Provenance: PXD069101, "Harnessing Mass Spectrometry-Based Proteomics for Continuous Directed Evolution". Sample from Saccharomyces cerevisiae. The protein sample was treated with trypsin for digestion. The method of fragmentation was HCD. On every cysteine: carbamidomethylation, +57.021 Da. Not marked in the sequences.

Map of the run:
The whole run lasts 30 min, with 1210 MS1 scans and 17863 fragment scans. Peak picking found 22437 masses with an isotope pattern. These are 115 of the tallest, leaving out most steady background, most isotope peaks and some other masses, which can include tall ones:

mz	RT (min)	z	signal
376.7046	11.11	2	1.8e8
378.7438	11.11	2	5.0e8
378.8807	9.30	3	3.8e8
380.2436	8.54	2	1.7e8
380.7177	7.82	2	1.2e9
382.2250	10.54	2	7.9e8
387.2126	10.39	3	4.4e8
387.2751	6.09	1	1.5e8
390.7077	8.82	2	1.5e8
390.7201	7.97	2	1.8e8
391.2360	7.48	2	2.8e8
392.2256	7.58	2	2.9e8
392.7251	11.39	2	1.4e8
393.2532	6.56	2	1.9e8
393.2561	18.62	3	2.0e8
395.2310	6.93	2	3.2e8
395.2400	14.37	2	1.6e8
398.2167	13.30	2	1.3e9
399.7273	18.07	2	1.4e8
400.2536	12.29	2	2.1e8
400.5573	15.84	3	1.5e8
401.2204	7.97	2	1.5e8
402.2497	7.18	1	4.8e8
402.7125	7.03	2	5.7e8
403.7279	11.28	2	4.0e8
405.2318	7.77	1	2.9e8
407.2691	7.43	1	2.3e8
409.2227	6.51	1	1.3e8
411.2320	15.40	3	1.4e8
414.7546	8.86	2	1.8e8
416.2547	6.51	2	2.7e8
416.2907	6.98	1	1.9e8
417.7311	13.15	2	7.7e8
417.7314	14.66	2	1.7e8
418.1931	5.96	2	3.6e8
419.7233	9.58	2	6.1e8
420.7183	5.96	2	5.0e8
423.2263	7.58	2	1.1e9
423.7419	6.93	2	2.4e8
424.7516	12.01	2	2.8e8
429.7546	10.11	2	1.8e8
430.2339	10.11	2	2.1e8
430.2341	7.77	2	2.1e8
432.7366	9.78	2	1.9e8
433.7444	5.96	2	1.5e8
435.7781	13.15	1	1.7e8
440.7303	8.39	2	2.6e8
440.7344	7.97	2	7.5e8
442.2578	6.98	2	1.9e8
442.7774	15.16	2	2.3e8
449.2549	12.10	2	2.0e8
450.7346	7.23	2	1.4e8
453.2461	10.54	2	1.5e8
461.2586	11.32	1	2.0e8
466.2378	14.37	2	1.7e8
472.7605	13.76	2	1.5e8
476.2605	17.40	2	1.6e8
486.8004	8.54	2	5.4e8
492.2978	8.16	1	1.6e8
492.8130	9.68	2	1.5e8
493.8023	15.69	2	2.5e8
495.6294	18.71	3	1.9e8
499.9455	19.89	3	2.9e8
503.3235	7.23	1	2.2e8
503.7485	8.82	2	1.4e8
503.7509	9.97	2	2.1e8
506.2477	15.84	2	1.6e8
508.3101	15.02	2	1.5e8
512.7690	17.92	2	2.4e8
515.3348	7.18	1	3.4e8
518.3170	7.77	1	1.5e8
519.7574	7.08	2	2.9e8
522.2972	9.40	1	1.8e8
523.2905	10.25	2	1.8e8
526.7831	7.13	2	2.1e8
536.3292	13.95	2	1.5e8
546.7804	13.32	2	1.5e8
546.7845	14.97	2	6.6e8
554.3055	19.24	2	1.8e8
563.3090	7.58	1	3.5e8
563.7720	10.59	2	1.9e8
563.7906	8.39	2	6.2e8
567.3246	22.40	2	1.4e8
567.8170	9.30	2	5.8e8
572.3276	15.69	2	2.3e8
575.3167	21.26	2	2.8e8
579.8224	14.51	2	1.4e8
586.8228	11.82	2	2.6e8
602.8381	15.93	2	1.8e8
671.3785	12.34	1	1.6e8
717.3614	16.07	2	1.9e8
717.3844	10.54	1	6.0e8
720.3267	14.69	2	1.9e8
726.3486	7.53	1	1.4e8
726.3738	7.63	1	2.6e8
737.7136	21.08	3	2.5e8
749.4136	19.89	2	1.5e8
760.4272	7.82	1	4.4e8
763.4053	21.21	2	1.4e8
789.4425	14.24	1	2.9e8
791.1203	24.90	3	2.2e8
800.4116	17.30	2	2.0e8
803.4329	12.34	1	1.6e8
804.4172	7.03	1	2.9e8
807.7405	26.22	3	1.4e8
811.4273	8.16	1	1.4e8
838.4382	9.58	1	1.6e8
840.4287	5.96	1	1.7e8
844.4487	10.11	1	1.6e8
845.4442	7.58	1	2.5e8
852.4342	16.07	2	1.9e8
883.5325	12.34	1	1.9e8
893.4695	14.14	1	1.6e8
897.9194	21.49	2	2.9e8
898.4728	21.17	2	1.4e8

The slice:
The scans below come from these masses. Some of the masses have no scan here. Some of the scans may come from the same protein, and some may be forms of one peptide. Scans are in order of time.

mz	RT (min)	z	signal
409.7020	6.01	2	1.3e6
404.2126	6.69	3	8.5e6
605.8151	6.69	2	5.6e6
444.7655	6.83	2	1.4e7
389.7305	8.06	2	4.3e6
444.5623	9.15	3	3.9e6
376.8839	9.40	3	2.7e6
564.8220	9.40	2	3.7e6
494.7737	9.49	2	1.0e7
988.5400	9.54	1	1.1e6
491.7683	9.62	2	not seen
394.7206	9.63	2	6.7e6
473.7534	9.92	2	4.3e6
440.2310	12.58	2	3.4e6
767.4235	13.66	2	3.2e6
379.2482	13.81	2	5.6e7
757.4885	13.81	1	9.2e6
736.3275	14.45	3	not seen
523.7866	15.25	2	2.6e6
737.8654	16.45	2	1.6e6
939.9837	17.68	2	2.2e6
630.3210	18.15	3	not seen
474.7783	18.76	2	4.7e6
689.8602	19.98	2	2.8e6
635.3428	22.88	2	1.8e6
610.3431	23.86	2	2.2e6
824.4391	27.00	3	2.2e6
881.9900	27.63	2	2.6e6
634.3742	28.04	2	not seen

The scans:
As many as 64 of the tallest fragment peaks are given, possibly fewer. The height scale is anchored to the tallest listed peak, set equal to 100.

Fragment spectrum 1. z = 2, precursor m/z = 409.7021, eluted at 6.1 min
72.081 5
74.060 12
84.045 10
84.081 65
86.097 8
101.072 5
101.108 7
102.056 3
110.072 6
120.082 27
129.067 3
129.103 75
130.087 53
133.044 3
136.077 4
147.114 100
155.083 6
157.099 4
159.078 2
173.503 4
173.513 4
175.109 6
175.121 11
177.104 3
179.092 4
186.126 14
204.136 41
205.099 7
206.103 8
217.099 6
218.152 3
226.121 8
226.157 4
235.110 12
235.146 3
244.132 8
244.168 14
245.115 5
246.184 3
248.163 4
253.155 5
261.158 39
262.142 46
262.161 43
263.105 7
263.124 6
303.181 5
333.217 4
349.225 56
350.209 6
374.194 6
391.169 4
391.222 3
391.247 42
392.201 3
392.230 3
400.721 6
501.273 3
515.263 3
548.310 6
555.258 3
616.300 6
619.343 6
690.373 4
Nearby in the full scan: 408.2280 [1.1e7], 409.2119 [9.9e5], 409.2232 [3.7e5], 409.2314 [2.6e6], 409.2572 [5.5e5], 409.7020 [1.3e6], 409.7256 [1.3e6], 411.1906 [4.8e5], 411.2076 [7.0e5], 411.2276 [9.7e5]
Plausible peptides:
1. TTDEQPK: strong
Assigned peaks:
  74.060 a1
  84.045 E-H2O immonium
  84.081 K-NH3 immonium
  101.072 Q immonium
  101.108 K immonium
  102.056 E immonium
  129.103 y1-H2O
  130.087 y1-NH3
  147.114 y1
  175.109 a2
  226.157 y2-H2O
  244.168 y2
  501.273 y4
  616.300 y5

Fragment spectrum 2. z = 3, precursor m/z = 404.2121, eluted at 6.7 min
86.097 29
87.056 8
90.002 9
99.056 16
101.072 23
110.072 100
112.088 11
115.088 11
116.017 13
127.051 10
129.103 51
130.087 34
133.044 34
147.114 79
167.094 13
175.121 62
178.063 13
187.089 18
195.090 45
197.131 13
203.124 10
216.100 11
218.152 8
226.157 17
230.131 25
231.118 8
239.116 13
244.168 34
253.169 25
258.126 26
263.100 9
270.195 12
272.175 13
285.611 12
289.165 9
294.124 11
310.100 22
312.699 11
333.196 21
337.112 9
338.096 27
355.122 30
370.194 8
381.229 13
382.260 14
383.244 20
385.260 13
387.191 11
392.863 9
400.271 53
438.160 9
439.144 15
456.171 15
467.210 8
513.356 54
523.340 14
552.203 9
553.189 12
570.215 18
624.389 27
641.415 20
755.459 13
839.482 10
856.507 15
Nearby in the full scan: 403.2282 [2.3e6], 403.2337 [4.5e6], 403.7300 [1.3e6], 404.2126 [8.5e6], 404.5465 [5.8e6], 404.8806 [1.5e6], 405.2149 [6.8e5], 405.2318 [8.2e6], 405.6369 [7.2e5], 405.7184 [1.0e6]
Plausible peptides:
1. CGHTNQLRPK: very strong
Assigned peaks:
  86.097 L/I immonium
  87.056 N immonium
  101.072 Q immonium
  110.072 H immonium
  112.088 R-NH3 immonium
  129.103 y1-H2O
  130.087 y1-NH3
  133.044 a1
  147.114 y1
  167.094 int GH-CO
  178.063 b3²⁺
  195.090 int GH
  216.100 int TN
  226.157 y2-H2O
  239.116 int HT
  244.168 y2
  270.195 int LR
  285.611 b5²⁺
  312.699 y5-NH3²⁺
  337.112 b3-H2O
  355.122 b3
  382.260 y3-H2O
  383.244 y3-NH3
  400.271 y3
  438.160 b4-H2O
  456.171 b4
  513.356 y4
  552.203 b5-H2O
  553.189 b5-NH3
  570.215 b5
  624.389 y5-NH3
  641.415 y5
  755.459 y6
  839.482 y7-NH3
  856.507 y7

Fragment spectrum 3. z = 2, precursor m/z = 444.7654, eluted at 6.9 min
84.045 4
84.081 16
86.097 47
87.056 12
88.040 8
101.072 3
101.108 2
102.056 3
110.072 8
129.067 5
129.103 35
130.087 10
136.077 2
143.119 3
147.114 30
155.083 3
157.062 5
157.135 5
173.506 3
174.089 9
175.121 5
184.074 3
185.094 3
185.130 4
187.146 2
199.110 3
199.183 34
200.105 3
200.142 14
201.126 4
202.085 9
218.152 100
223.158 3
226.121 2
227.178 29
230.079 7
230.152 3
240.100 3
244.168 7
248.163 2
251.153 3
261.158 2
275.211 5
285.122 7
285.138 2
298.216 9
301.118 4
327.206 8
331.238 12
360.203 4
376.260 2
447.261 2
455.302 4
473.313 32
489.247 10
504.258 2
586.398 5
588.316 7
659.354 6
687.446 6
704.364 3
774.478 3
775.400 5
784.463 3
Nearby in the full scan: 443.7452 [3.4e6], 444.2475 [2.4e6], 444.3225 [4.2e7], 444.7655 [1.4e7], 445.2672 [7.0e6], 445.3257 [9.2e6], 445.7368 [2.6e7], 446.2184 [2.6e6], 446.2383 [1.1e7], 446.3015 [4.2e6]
Plausible peptides:
1. NSTIPTKK: very strong
Assigned peaks:
  84.081 K-NH3 immonium
  86.097 L/I immonium
  87.056 a1
  101.108 K immonium
  129.103 y1-H2O
  130.087 y1-NH3
  147.114 y1
  174.089 a2
  184.074 b2-H2O
  202.085 b2
  275.211 y2
  285.122 b3-H2O
  327.206 int PTK
  376.260 y3
  455.302 y4-H2O
  473.313 y4
  586.398 y5
  687.446 y6
  774.478 y7

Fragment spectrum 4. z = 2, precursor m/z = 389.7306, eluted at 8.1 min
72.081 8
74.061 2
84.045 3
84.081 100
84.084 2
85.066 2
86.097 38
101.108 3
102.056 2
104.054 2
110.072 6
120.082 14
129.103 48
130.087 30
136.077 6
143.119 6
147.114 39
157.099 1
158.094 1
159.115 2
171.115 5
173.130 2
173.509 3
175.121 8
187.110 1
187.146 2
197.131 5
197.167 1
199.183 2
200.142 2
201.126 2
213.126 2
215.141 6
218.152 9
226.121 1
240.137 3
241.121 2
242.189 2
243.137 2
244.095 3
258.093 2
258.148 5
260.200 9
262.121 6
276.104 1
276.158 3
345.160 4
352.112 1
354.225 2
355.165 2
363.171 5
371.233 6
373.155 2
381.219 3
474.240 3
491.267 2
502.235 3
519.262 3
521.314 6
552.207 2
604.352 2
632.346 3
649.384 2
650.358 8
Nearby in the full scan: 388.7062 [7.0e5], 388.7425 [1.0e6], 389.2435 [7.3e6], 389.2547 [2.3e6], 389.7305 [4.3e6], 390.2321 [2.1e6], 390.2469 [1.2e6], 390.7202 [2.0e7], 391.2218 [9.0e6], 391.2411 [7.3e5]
Plausible peptides:
1. KEGGFLK: very strong
Assigned peaks:
  84.045 E-H2O immonium
  84.081 K-NH3 immonium
  86.097 L/I immonium
  101.108 a1
  102.056 E immonium
  120.082 F immonium
  129.103 y1-H2O
  130.087 y1-NH3
  147.114 y1
  240.137 b2-H2O
  241.121 b2-NH3
  242.189 y2-H2O
  244.095 int EGG
  258.148 b2
  260.200 y2
  262.121 int GGF
  355.165 b4-NH3
  381.219 precursor-NH3²⁺
  491.267 a5
  502.235 b5-NH3
  519.262 b5
  521.314 y5
  604.352 a6
  632.346 b6
  650.358 y6

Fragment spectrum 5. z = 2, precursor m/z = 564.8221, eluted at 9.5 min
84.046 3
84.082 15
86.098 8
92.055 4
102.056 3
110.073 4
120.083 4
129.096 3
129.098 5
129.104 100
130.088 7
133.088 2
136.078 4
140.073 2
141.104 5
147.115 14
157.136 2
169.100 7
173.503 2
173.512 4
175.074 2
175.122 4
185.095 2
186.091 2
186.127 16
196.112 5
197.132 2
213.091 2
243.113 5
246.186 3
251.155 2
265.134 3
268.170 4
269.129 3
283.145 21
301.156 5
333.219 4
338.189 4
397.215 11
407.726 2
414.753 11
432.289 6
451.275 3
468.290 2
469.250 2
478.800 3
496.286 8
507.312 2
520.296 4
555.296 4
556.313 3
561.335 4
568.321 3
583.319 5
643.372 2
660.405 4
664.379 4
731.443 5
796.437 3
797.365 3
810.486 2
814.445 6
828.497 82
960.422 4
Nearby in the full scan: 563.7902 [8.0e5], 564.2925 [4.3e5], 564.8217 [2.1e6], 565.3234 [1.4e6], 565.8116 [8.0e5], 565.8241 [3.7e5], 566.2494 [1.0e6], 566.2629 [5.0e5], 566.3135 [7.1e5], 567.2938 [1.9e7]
Plausible peptides:
1. DGKPAVEVSVK: very strong
Assigned peaks:
  84.046 E-H2O immonium
  84.082 K-NH3 immonium
  102.056 E immonium
  129.104 y1-H2O
  130.088 y1-NH3
  147.115 y1
  246.186 y2
  268.170 int PAV
  283.145 b3-H2O
  301.156 b3
  333.219 y3
  397.215 int PAVE
  414.753 y8²⁺
  432.289 y4
  469.250 b5
  478.800 y9²⁺
  496.286 int PAVEV
  507.312 y10²⁺
  556.313 precursor-NH3²⁺
  561.335 y5
  568.321 b6
  583.319 int PAVEVS
  643.372 y6-NH3
  660.405 y6
  731.443 y7
  796.437 b8
  810.486 y8-H2O
  828.497 y8

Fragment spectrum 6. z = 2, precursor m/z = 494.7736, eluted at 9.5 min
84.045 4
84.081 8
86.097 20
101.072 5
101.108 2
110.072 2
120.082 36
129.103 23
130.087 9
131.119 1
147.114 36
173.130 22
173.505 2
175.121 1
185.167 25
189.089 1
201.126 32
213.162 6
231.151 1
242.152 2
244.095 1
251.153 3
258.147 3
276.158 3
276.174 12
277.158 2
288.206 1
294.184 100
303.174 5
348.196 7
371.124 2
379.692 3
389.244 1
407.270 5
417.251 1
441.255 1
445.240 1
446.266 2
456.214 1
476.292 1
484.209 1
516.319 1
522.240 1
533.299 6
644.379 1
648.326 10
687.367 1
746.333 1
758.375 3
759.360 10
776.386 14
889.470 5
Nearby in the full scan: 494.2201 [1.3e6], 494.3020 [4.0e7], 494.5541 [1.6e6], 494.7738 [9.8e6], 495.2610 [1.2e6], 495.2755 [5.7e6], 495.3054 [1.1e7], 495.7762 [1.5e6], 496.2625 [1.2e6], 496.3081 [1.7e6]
Plausible peptides:
1. VLQDSGLEK: very strong
Assigned peaks:
  84.045 E-H2O immonium
  84.081 K-NH3 immonium
  86.097 L/I immonium
  101.072 Q immonium
  101.108 K immonium
  129.103 y1-H2O
  130.087 y1-NH3
  147.114 y1
  185.167 a2
  213.162 b2
  258.147 y2-H2O
  276.158 y2
  379.692 y7-H2O²⁺
  389.244 y3
  445.240 y8²⁺
  446.266 y4
  533.299 y5
  648.326 y6
  758.375 y7-H2O
  759.360 y7-NH3
  776.386 y7
  889.470 y8

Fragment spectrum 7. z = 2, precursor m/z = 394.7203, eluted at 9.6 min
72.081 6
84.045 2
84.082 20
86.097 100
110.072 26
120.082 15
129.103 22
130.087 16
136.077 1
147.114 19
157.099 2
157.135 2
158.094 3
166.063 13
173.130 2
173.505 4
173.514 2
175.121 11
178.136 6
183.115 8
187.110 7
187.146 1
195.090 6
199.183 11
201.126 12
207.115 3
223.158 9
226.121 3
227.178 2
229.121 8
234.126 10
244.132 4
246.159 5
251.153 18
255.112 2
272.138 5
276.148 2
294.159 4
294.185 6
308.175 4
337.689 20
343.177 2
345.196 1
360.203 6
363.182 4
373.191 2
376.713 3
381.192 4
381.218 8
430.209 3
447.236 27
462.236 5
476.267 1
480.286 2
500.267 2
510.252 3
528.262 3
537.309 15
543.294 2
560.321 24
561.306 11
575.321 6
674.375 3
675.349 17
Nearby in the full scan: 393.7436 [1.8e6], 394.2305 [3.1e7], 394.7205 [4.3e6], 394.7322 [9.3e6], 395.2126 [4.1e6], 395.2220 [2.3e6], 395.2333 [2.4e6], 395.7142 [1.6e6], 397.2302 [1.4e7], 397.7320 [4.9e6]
Plausible peptides:
1. LDISANR: very strong
Assigned peaks:
  86.097 L/I immonium
  158.094 y1-NH3
  175.121 y1
  201.126 a2
  229.121 b2
  272.138 y2-NH3
  343.177 y3-NH3
  360.203 y3
  430.209 y4-NH3
  447.236 y4
  543.294 y5-NH3
  560.321 y5
  675.349 y6

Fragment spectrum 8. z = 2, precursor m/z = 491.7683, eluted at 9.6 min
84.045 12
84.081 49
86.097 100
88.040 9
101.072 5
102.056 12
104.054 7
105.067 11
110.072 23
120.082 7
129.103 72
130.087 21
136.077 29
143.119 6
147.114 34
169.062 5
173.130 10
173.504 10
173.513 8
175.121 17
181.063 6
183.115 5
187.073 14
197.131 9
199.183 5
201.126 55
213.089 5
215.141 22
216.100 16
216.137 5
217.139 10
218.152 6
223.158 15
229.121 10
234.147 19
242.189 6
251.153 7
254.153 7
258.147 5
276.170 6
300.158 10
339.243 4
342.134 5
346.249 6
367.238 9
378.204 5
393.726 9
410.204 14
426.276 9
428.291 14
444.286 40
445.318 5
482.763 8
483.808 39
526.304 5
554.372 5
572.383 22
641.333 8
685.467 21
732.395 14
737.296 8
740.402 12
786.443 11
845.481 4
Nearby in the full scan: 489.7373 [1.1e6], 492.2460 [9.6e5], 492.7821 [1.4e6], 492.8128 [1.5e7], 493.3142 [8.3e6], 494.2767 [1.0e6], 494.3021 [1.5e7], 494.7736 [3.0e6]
Plausible peptides:
1. EIVDHLEK: strong
Assigned peaks:
  84.045 E-H2O immonium
  84.081 K-NH3 immonium
  86.097 L/I immonium
  88.040 D immonium
  102.056 a1
  110.072 H immonium
  129.103 y1-H2O
  130.087 y1-NH3
  147.114 y1
  215.141 a2
  258.147 y2-H2O
  482.763 precursor-H2O²⁺
  526.304 y4
  641.333 y5
  740.402 y6

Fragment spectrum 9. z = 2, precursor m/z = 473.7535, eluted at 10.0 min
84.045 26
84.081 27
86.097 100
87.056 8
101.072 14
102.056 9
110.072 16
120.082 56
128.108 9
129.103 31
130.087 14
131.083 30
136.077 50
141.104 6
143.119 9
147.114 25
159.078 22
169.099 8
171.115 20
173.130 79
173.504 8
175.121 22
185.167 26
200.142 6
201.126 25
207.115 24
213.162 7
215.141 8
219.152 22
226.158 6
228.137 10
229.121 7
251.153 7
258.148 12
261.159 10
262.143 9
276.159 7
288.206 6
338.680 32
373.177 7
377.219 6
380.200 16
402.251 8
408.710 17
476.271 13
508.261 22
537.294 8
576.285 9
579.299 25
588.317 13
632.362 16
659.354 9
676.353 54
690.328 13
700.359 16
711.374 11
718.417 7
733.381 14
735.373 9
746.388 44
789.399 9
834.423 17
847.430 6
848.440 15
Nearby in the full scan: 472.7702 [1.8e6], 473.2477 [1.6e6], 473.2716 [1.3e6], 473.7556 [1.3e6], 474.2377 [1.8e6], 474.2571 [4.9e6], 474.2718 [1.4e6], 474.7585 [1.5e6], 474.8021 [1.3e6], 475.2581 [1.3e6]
Plausible peptides:
1. SLSAADNIR: moderate
Assigned peaks:
  86.097 L/I immonium
  87.056 N immonium
  173.130 a2
  175.121 y1
  201.126 b2
  288.206 y2
  402.251 y3
  588.317 y5
  659.354 y6
  746.388 y7

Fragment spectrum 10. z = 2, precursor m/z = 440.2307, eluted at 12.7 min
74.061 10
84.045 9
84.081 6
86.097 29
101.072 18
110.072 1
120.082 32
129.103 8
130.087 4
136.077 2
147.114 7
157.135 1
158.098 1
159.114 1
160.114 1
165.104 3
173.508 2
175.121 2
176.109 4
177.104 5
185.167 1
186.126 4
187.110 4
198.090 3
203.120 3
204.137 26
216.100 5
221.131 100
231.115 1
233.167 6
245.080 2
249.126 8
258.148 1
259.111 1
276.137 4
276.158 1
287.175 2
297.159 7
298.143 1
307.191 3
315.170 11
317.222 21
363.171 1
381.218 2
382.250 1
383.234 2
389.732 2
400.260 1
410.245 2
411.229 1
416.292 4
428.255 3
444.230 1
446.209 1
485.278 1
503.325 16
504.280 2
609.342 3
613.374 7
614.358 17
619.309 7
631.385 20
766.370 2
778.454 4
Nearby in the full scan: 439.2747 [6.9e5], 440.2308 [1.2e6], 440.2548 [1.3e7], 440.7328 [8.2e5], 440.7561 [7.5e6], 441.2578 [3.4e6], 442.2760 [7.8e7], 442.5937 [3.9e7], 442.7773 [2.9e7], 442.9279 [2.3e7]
Plausible peptides: not identified

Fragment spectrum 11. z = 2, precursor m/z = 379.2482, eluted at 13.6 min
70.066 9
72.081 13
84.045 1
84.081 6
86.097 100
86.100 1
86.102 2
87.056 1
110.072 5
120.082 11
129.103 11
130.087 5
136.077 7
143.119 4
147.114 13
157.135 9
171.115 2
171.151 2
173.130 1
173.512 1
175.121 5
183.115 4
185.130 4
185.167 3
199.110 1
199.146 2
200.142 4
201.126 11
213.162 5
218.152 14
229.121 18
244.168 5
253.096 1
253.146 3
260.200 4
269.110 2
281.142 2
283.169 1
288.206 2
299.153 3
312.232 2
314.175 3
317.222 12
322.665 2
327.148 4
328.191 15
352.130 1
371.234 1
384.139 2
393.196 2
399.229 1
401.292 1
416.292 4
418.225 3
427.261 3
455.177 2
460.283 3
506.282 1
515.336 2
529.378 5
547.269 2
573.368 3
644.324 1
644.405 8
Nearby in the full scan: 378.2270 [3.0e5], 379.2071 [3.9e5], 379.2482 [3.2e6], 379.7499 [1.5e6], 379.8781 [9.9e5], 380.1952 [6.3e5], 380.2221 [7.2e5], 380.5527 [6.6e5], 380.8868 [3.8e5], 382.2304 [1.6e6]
Plausible peptides:
1. IDLVVAK: very strong
Assigned peaks:
  72.081 V immonium
  84.081 K-NH3 immonium
  86.097 L/I immonium
  129.103 y1-H2O
  130.087 y1-NH3
  143.119 int VA-CO
  147.114 y1
  171.115 int VA
  171.151 int VV-CO
  185.167 int LV-CO
  199.146 int VV
  200.142 y2-H2O
  201.126 a2
  213.162 int LV
  218.152 y2
  229.121 b2
  312.232 int LVV
  317.222 y3
  328.191 int DLV
  416.292 y4
  427.261 int DLVV
  529.378 y5
  644.405 y6

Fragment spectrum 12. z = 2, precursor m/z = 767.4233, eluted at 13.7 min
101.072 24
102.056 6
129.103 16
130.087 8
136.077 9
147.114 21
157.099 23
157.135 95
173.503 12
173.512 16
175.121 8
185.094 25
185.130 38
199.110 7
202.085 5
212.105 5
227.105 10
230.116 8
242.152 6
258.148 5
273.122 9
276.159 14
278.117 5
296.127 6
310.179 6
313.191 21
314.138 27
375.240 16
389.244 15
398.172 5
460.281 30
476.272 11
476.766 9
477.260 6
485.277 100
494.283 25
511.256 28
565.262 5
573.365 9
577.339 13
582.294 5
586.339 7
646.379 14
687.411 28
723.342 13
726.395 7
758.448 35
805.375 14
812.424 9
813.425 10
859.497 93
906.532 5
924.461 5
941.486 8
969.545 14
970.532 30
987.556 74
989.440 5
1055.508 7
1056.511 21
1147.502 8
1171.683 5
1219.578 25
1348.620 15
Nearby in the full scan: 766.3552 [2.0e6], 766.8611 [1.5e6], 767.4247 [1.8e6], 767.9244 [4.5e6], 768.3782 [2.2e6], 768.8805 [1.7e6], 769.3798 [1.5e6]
Plausible peptides: no confident match

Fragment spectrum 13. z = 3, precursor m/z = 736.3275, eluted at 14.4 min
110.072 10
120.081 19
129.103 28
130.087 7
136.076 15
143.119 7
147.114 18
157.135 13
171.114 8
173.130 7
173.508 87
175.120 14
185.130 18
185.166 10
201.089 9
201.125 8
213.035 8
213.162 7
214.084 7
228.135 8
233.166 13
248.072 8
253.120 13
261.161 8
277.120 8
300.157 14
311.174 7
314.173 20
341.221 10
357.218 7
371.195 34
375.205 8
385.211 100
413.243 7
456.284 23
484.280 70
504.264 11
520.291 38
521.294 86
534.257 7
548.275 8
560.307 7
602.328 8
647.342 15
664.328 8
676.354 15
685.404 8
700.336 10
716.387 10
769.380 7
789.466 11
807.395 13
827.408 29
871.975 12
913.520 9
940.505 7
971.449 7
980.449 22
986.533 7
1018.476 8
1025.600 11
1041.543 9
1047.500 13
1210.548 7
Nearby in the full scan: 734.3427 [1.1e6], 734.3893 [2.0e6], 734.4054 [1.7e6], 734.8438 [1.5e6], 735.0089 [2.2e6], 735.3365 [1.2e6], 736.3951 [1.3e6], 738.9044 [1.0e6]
Plausible peptides:
1. SCGDYSSGTNHTLPTYGYAR: strong
Assigned peaks:
  110.072 H immonium
  136.076 Y immonium
  175.120 y1
  248.072 b2
  769.380 y14²⁺
  827.408 y7
  940.505 y8
  971.449 y18-H2O²⁺
  980.449 y18²⁺
  1041.543 y9

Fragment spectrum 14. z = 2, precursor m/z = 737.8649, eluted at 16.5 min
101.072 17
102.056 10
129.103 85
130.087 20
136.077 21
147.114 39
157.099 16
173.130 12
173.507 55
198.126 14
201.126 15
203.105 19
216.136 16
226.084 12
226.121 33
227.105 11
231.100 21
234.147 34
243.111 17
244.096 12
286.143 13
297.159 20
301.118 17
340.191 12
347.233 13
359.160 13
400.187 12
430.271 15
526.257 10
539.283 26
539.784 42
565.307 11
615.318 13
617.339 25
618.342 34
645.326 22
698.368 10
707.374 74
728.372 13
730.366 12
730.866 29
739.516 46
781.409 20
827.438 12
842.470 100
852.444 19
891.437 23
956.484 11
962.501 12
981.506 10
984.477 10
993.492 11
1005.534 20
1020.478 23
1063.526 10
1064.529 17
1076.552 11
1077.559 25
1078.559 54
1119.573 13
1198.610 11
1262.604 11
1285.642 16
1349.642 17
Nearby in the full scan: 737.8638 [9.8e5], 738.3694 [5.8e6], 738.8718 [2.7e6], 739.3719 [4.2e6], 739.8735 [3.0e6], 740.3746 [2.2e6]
Plausible peptides: none found

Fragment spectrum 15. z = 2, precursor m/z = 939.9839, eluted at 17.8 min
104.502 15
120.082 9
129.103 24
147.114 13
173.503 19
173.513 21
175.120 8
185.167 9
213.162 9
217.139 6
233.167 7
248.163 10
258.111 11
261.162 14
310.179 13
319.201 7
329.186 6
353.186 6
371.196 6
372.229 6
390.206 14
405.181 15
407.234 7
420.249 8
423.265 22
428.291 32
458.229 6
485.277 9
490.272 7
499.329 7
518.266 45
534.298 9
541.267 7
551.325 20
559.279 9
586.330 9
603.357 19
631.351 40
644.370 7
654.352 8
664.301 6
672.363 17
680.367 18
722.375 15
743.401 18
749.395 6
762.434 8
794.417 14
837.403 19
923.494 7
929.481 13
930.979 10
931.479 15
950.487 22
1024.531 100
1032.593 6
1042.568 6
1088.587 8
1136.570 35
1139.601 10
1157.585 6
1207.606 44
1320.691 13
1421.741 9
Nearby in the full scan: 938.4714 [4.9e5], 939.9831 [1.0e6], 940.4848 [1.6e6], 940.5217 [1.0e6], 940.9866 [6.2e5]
Plausible peptides:
1. KAEETIAWLDSNTTATK: very strong
Assigned peaks:
  129.103 y1-H2O
  147.114 y1
  248.163 y2
  319.201 y3
  329.186 b3
  420.249 y4
  458.229 b4
  541.267 b5-H2O
  559.279 b5
  644.370 a6
  654.352 b6-H2O
  672.363 b6
  722.375 y7
  743.401 b7
  837.403 y8
  929.481 b8
  930.979 precursor-H2O²⁺
  931.479 precursor-NH3²⁺
  950.487 y9
  1042.568 b9
  1136.570 y10
  1157.585 b10
  1207.606 y11
  1320.691 y12
  1421.741 y13

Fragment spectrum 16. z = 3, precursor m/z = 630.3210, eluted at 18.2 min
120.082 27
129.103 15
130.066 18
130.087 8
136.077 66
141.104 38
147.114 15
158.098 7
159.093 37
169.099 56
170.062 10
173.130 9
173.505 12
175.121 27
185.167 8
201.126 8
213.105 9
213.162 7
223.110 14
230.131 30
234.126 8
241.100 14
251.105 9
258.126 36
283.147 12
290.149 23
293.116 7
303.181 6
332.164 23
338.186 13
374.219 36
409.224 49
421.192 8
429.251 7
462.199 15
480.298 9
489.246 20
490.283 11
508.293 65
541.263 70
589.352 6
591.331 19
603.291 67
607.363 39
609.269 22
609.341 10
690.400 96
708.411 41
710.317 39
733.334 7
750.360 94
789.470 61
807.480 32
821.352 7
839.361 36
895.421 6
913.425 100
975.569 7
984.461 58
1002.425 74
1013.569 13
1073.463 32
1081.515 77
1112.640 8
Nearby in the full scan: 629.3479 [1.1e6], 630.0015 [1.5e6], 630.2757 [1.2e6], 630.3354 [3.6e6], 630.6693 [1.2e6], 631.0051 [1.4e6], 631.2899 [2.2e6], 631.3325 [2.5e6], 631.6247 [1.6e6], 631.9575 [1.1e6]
Plausible peptides: no peptide assigned

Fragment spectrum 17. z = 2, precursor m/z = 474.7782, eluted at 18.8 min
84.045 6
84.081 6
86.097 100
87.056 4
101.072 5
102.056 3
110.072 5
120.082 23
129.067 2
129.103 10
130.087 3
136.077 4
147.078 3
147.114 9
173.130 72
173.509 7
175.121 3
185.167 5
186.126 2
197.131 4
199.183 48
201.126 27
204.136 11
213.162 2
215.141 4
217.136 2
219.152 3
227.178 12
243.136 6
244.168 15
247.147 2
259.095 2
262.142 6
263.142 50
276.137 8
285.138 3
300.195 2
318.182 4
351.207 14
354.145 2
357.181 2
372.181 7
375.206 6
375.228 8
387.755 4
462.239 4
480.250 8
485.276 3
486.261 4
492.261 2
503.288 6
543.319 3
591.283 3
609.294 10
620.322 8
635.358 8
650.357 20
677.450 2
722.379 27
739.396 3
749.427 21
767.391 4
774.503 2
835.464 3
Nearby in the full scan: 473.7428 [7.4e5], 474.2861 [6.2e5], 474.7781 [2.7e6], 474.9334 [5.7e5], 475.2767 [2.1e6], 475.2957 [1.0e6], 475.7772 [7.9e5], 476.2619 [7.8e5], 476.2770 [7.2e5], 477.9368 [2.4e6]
Plausible peptides:
1. LIIEEFGK: very strong
Assigned peaks:
  84.045 E-H2O immonium
  84.081 K-NH3 immonium
  86.097 L/I immonium
  102.056 E immonium
  120.082 F immonium
  129.103 y1-H2O
  130.087 y1-NH3
  147.114 y1
  186.126 y2-H2O
  199.183 a2
  204.136 y2
  215.141 int IE-CO
  227.178 b2
  243.136 int IE
  259.095 int EE
  351.207 y3
  372.181 int IEE
  462.239 y4-H2O
  480.250 y4
  591.283 y5-H2O
  609.294 y5
  722.379 y6
  835.464 y7
Apparently also in the isolation window: SLVFQLDK [z=2] - b2 201.126, y2 262.142, b3 300.195, y3 375.228, y4 503.288, y5 650.357, y6 749.427

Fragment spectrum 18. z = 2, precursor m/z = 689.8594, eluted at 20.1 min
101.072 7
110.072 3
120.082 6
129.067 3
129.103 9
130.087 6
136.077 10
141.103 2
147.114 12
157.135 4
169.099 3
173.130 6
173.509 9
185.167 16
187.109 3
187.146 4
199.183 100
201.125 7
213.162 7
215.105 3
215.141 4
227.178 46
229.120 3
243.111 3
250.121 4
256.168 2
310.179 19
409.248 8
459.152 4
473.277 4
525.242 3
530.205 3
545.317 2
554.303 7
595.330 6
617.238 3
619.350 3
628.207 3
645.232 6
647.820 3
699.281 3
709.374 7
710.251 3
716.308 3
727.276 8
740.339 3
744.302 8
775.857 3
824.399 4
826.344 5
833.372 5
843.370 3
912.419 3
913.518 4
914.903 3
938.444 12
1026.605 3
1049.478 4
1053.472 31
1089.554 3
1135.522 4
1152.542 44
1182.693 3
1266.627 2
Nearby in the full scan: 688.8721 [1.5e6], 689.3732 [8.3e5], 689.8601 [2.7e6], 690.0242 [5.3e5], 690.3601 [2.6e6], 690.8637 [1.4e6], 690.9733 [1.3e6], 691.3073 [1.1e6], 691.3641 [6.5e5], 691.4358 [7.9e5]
Plausible peptides:
1. LIVDNDNWVYK: very strong
Assigned peaks:
  129.103 y1-H2O
  130.087 y1-NH3
  136.077 Y immonium
  147.114 y1
  185.167 int IV-CO
  187.109 int VD-CO
  199.183 a2
  213.162 int IV
  215.105 int VD
  227.178 b2
  310.179 y2
  409.248 y3
  459.152 int DNDN
  530.205 int NDNW
  595.330 y4
  709.374 y5
  824.399 y6
  938.444 y7
  1053.472 y8
  1135.522 y9-NH3
  1152.542 y9

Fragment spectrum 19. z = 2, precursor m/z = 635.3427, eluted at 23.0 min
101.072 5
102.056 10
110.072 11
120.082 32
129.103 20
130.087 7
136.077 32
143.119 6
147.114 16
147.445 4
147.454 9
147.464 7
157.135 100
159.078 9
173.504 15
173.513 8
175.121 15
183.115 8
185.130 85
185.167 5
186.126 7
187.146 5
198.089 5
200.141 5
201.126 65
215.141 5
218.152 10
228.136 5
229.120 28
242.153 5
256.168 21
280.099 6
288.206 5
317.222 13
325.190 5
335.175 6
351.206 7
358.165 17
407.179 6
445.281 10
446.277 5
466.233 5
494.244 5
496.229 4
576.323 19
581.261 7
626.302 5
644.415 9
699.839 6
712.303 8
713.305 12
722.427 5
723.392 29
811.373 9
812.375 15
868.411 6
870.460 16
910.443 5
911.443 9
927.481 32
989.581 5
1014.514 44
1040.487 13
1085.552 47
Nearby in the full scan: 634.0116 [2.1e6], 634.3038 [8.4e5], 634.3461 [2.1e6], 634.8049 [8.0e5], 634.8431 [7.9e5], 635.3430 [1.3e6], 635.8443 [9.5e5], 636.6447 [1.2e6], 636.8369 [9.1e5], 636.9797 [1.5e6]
Plausible peptides:
1. ALASGFFMQVAK: very strong
Assigned peaks:
  101.072 Q immonium
  120.082 F immonium
  129.103 y1-H2O
  130.087 y1-NH3
  147.114 y1
  157.135 a2
  159.078 int AS
  185.130 b2
  200.141 y2-H2O
  201.126 y2-NH3
  218.152 y2
  228.136 int QV
  256.168 b3
  317.222 y3
  325.190 b4-H2O
  407.179 int FMQ
  445.281 y4
  576.323 y5
  723.392 y6
  870.460 y7
  927.481 y8
  1014.514 y9
  1085.552 y10

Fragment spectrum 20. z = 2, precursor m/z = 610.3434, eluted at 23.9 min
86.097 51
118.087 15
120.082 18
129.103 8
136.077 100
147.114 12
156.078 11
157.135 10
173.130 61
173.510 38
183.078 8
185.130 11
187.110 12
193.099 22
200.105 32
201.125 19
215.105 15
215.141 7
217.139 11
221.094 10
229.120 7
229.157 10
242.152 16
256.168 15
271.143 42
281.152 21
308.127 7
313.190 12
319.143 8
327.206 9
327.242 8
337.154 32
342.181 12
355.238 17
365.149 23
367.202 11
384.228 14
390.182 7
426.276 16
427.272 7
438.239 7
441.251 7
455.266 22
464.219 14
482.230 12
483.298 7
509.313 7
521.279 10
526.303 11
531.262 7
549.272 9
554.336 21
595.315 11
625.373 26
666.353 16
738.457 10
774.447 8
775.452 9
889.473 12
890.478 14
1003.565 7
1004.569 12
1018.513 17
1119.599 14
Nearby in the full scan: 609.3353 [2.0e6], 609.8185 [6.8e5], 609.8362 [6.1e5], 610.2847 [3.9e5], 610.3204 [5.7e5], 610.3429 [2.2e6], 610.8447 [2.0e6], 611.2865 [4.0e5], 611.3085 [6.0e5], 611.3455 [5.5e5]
Plausible peptides:
1. AVGNIVNEIYK: strong
Assigned peaks:
  86.097 L/I immonium
  129.103 y1-H2O
  136.077 Y immonium
  147.114 y1
  271.143 int VGN
  327.206 int NIV
  342.181 b4
  384.228 int VGNI
  427.272 a5
  438.239 b5-NH3
  441.251 int NIVN
  455.266 b5
  554.336 b6
  666.353 y5

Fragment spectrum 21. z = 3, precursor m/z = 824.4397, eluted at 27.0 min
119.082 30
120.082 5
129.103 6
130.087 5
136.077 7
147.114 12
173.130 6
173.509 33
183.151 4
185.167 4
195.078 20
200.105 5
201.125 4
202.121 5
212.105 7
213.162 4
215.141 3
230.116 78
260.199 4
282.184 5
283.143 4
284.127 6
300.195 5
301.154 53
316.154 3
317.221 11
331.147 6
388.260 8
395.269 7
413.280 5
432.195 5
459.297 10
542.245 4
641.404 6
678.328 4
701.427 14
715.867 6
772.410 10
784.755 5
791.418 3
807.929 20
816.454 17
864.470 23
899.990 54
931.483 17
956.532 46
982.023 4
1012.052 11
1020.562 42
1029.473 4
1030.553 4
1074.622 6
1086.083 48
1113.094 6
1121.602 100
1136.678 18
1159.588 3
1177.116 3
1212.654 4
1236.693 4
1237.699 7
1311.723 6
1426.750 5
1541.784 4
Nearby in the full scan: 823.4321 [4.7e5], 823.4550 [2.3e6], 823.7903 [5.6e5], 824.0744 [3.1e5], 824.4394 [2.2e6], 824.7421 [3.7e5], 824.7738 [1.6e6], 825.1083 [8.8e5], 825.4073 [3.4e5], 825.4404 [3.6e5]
Plausible peptides: no reliable match

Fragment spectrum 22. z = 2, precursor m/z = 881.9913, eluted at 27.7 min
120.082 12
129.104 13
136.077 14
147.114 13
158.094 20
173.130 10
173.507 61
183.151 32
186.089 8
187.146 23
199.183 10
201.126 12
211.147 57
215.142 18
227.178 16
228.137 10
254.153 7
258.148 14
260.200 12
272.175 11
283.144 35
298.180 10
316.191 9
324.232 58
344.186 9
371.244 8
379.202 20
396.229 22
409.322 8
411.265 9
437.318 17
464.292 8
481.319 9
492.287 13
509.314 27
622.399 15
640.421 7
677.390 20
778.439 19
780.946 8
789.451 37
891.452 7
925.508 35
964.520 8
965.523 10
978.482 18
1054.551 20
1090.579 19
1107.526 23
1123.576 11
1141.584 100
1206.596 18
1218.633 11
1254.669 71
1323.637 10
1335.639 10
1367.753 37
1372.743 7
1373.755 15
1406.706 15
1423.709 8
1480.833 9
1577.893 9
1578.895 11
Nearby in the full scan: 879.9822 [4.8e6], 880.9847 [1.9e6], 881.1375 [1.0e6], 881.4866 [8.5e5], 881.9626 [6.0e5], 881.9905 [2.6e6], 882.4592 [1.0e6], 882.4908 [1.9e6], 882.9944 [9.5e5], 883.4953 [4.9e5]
Plausible peptides:
1. NAPLLLSEFTGSSSVLK: very strong
Assigned peaks:
  120.082 F immonium
  129.104 y1-H2O
  147.114 y1
  158.094 a2
  173.130 int LS-CO
  183.151 int PL-CO
  186.089 b2
  199.183 int LL-CO
  201.126 int LS
  211.147 int PL
  227.178 int LL
  260.200 y2
  283.144 b3
  324.232 int PLL
  379.202 b4-NH3
  396.229 b4
  437.318 int PLLL
  481.319 a5
  492.287 b5-NH3
  509.314 b5
  622.399 b6
  677.390 y7
  778.439 y8
  789.451 y15²⁺
  925.508 y9
  1054.551 y10
  1123.576 y11-H2O
  1141.584 y11
  1254.669 y12
  1367.753 y13
  1480.833 y14
  1577.893 y15
  1578.895 y15 iso1

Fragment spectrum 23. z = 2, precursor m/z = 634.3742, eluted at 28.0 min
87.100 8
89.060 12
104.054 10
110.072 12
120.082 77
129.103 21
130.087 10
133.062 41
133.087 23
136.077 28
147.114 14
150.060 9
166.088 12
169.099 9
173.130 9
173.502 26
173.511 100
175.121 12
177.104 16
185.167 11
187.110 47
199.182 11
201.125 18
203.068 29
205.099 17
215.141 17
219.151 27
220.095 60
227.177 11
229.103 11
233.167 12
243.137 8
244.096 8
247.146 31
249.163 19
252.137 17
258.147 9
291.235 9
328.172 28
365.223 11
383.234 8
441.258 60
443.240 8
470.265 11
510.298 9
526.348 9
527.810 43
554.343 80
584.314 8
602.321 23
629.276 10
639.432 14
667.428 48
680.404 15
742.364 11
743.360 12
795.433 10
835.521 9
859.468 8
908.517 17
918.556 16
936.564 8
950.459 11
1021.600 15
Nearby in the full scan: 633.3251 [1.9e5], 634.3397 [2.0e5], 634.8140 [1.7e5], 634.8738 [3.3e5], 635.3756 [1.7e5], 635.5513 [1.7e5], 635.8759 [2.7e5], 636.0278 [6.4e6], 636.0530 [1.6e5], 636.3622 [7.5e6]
Plausible peptides:
1. VFLLDGIYSLK: very strong
Assigned peaks:
  120.082 F immonium
  129.103 y1-H2O
  130.087 y1-NH3
  136.077 Y immonium
  147.114 y1
  219.151 a2
  247.146 b2
  510.298 y4
  680.404 y6
  795.433 y7
  908.517 y8
  1021.600 y9

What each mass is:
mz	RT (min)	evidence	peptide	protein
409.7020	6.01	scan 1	TTDEQPK	TIF3
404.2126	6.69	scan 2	CGHTNQLRPK	RPL40A
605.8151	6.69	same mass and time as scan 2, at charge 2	CGHTNQLRPK	RPL40A
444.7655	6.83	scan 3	NSTIPTKK	SSA2 (or a close relative)
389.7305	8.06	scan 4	KEGGFLK	ZEO1
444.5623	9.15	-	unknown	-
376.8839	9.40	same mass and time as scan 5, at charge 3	DGKPAVEVSVK	KAR2
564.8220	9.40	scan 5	DGKPAVEVSVK	KAR2
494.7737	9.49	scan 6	VLQDSGLEK	KAR2
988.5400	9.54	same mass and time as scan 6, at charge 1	VLQDSGLEK	KAR2
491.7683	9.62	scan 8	EIVDHLEK	KGD1
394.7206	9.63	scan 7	LDISANR	FRS1
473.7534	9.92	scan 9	SLSAADNIR (uncertain)	PRP43, if the peptide is right
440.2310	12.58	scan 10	unknown	-
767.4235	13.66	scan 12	unknown	-
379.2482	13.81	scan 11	IDLVVAK	PCM1
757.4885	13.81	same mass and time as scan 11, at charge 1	IDLVVAK	PCM1
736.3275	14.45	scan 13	SCGDYSSGTNHTLPTYGYAR	HIS4
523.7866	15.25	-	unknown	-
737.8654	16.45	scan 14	unknown	-
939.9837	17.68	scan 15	KAEETIAWLDSNTTATK	SSA2
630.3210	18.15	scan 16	unknown	-
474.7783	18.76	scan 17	LIIEEFGK	NEW1
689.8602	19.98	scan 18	LIVDNDNWVYK	RPN1
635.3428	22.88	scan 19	ALASGFFMQVAK	PRP43
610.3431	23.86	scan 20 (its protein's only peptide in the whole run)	AVGNIVNEIYK	YSH1 (rests on one peptide)
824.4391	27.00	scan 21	unknown	-
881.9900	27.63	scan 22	NAPLLLSEFTGSSSVLK	TPS3
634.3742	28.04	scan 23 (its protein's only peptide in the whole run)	VFLLDGIYSLK	BNA7 (rests on one peptide)

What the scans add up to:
- Scans 3 and 15: 2 peptides of Heat shock protein SSA2 (SSA2, P10592). These scans cover residues 414-421 and 568-584 of its 639 residues. 1 of the peptides could also come from a close relative.
- Scans 5 and 6: 2 peptides of Endoplasmic reticulum chaperone BiP (KAR2, P16474). These scans cover residues 144-154 and 365-373 of its 682 residues.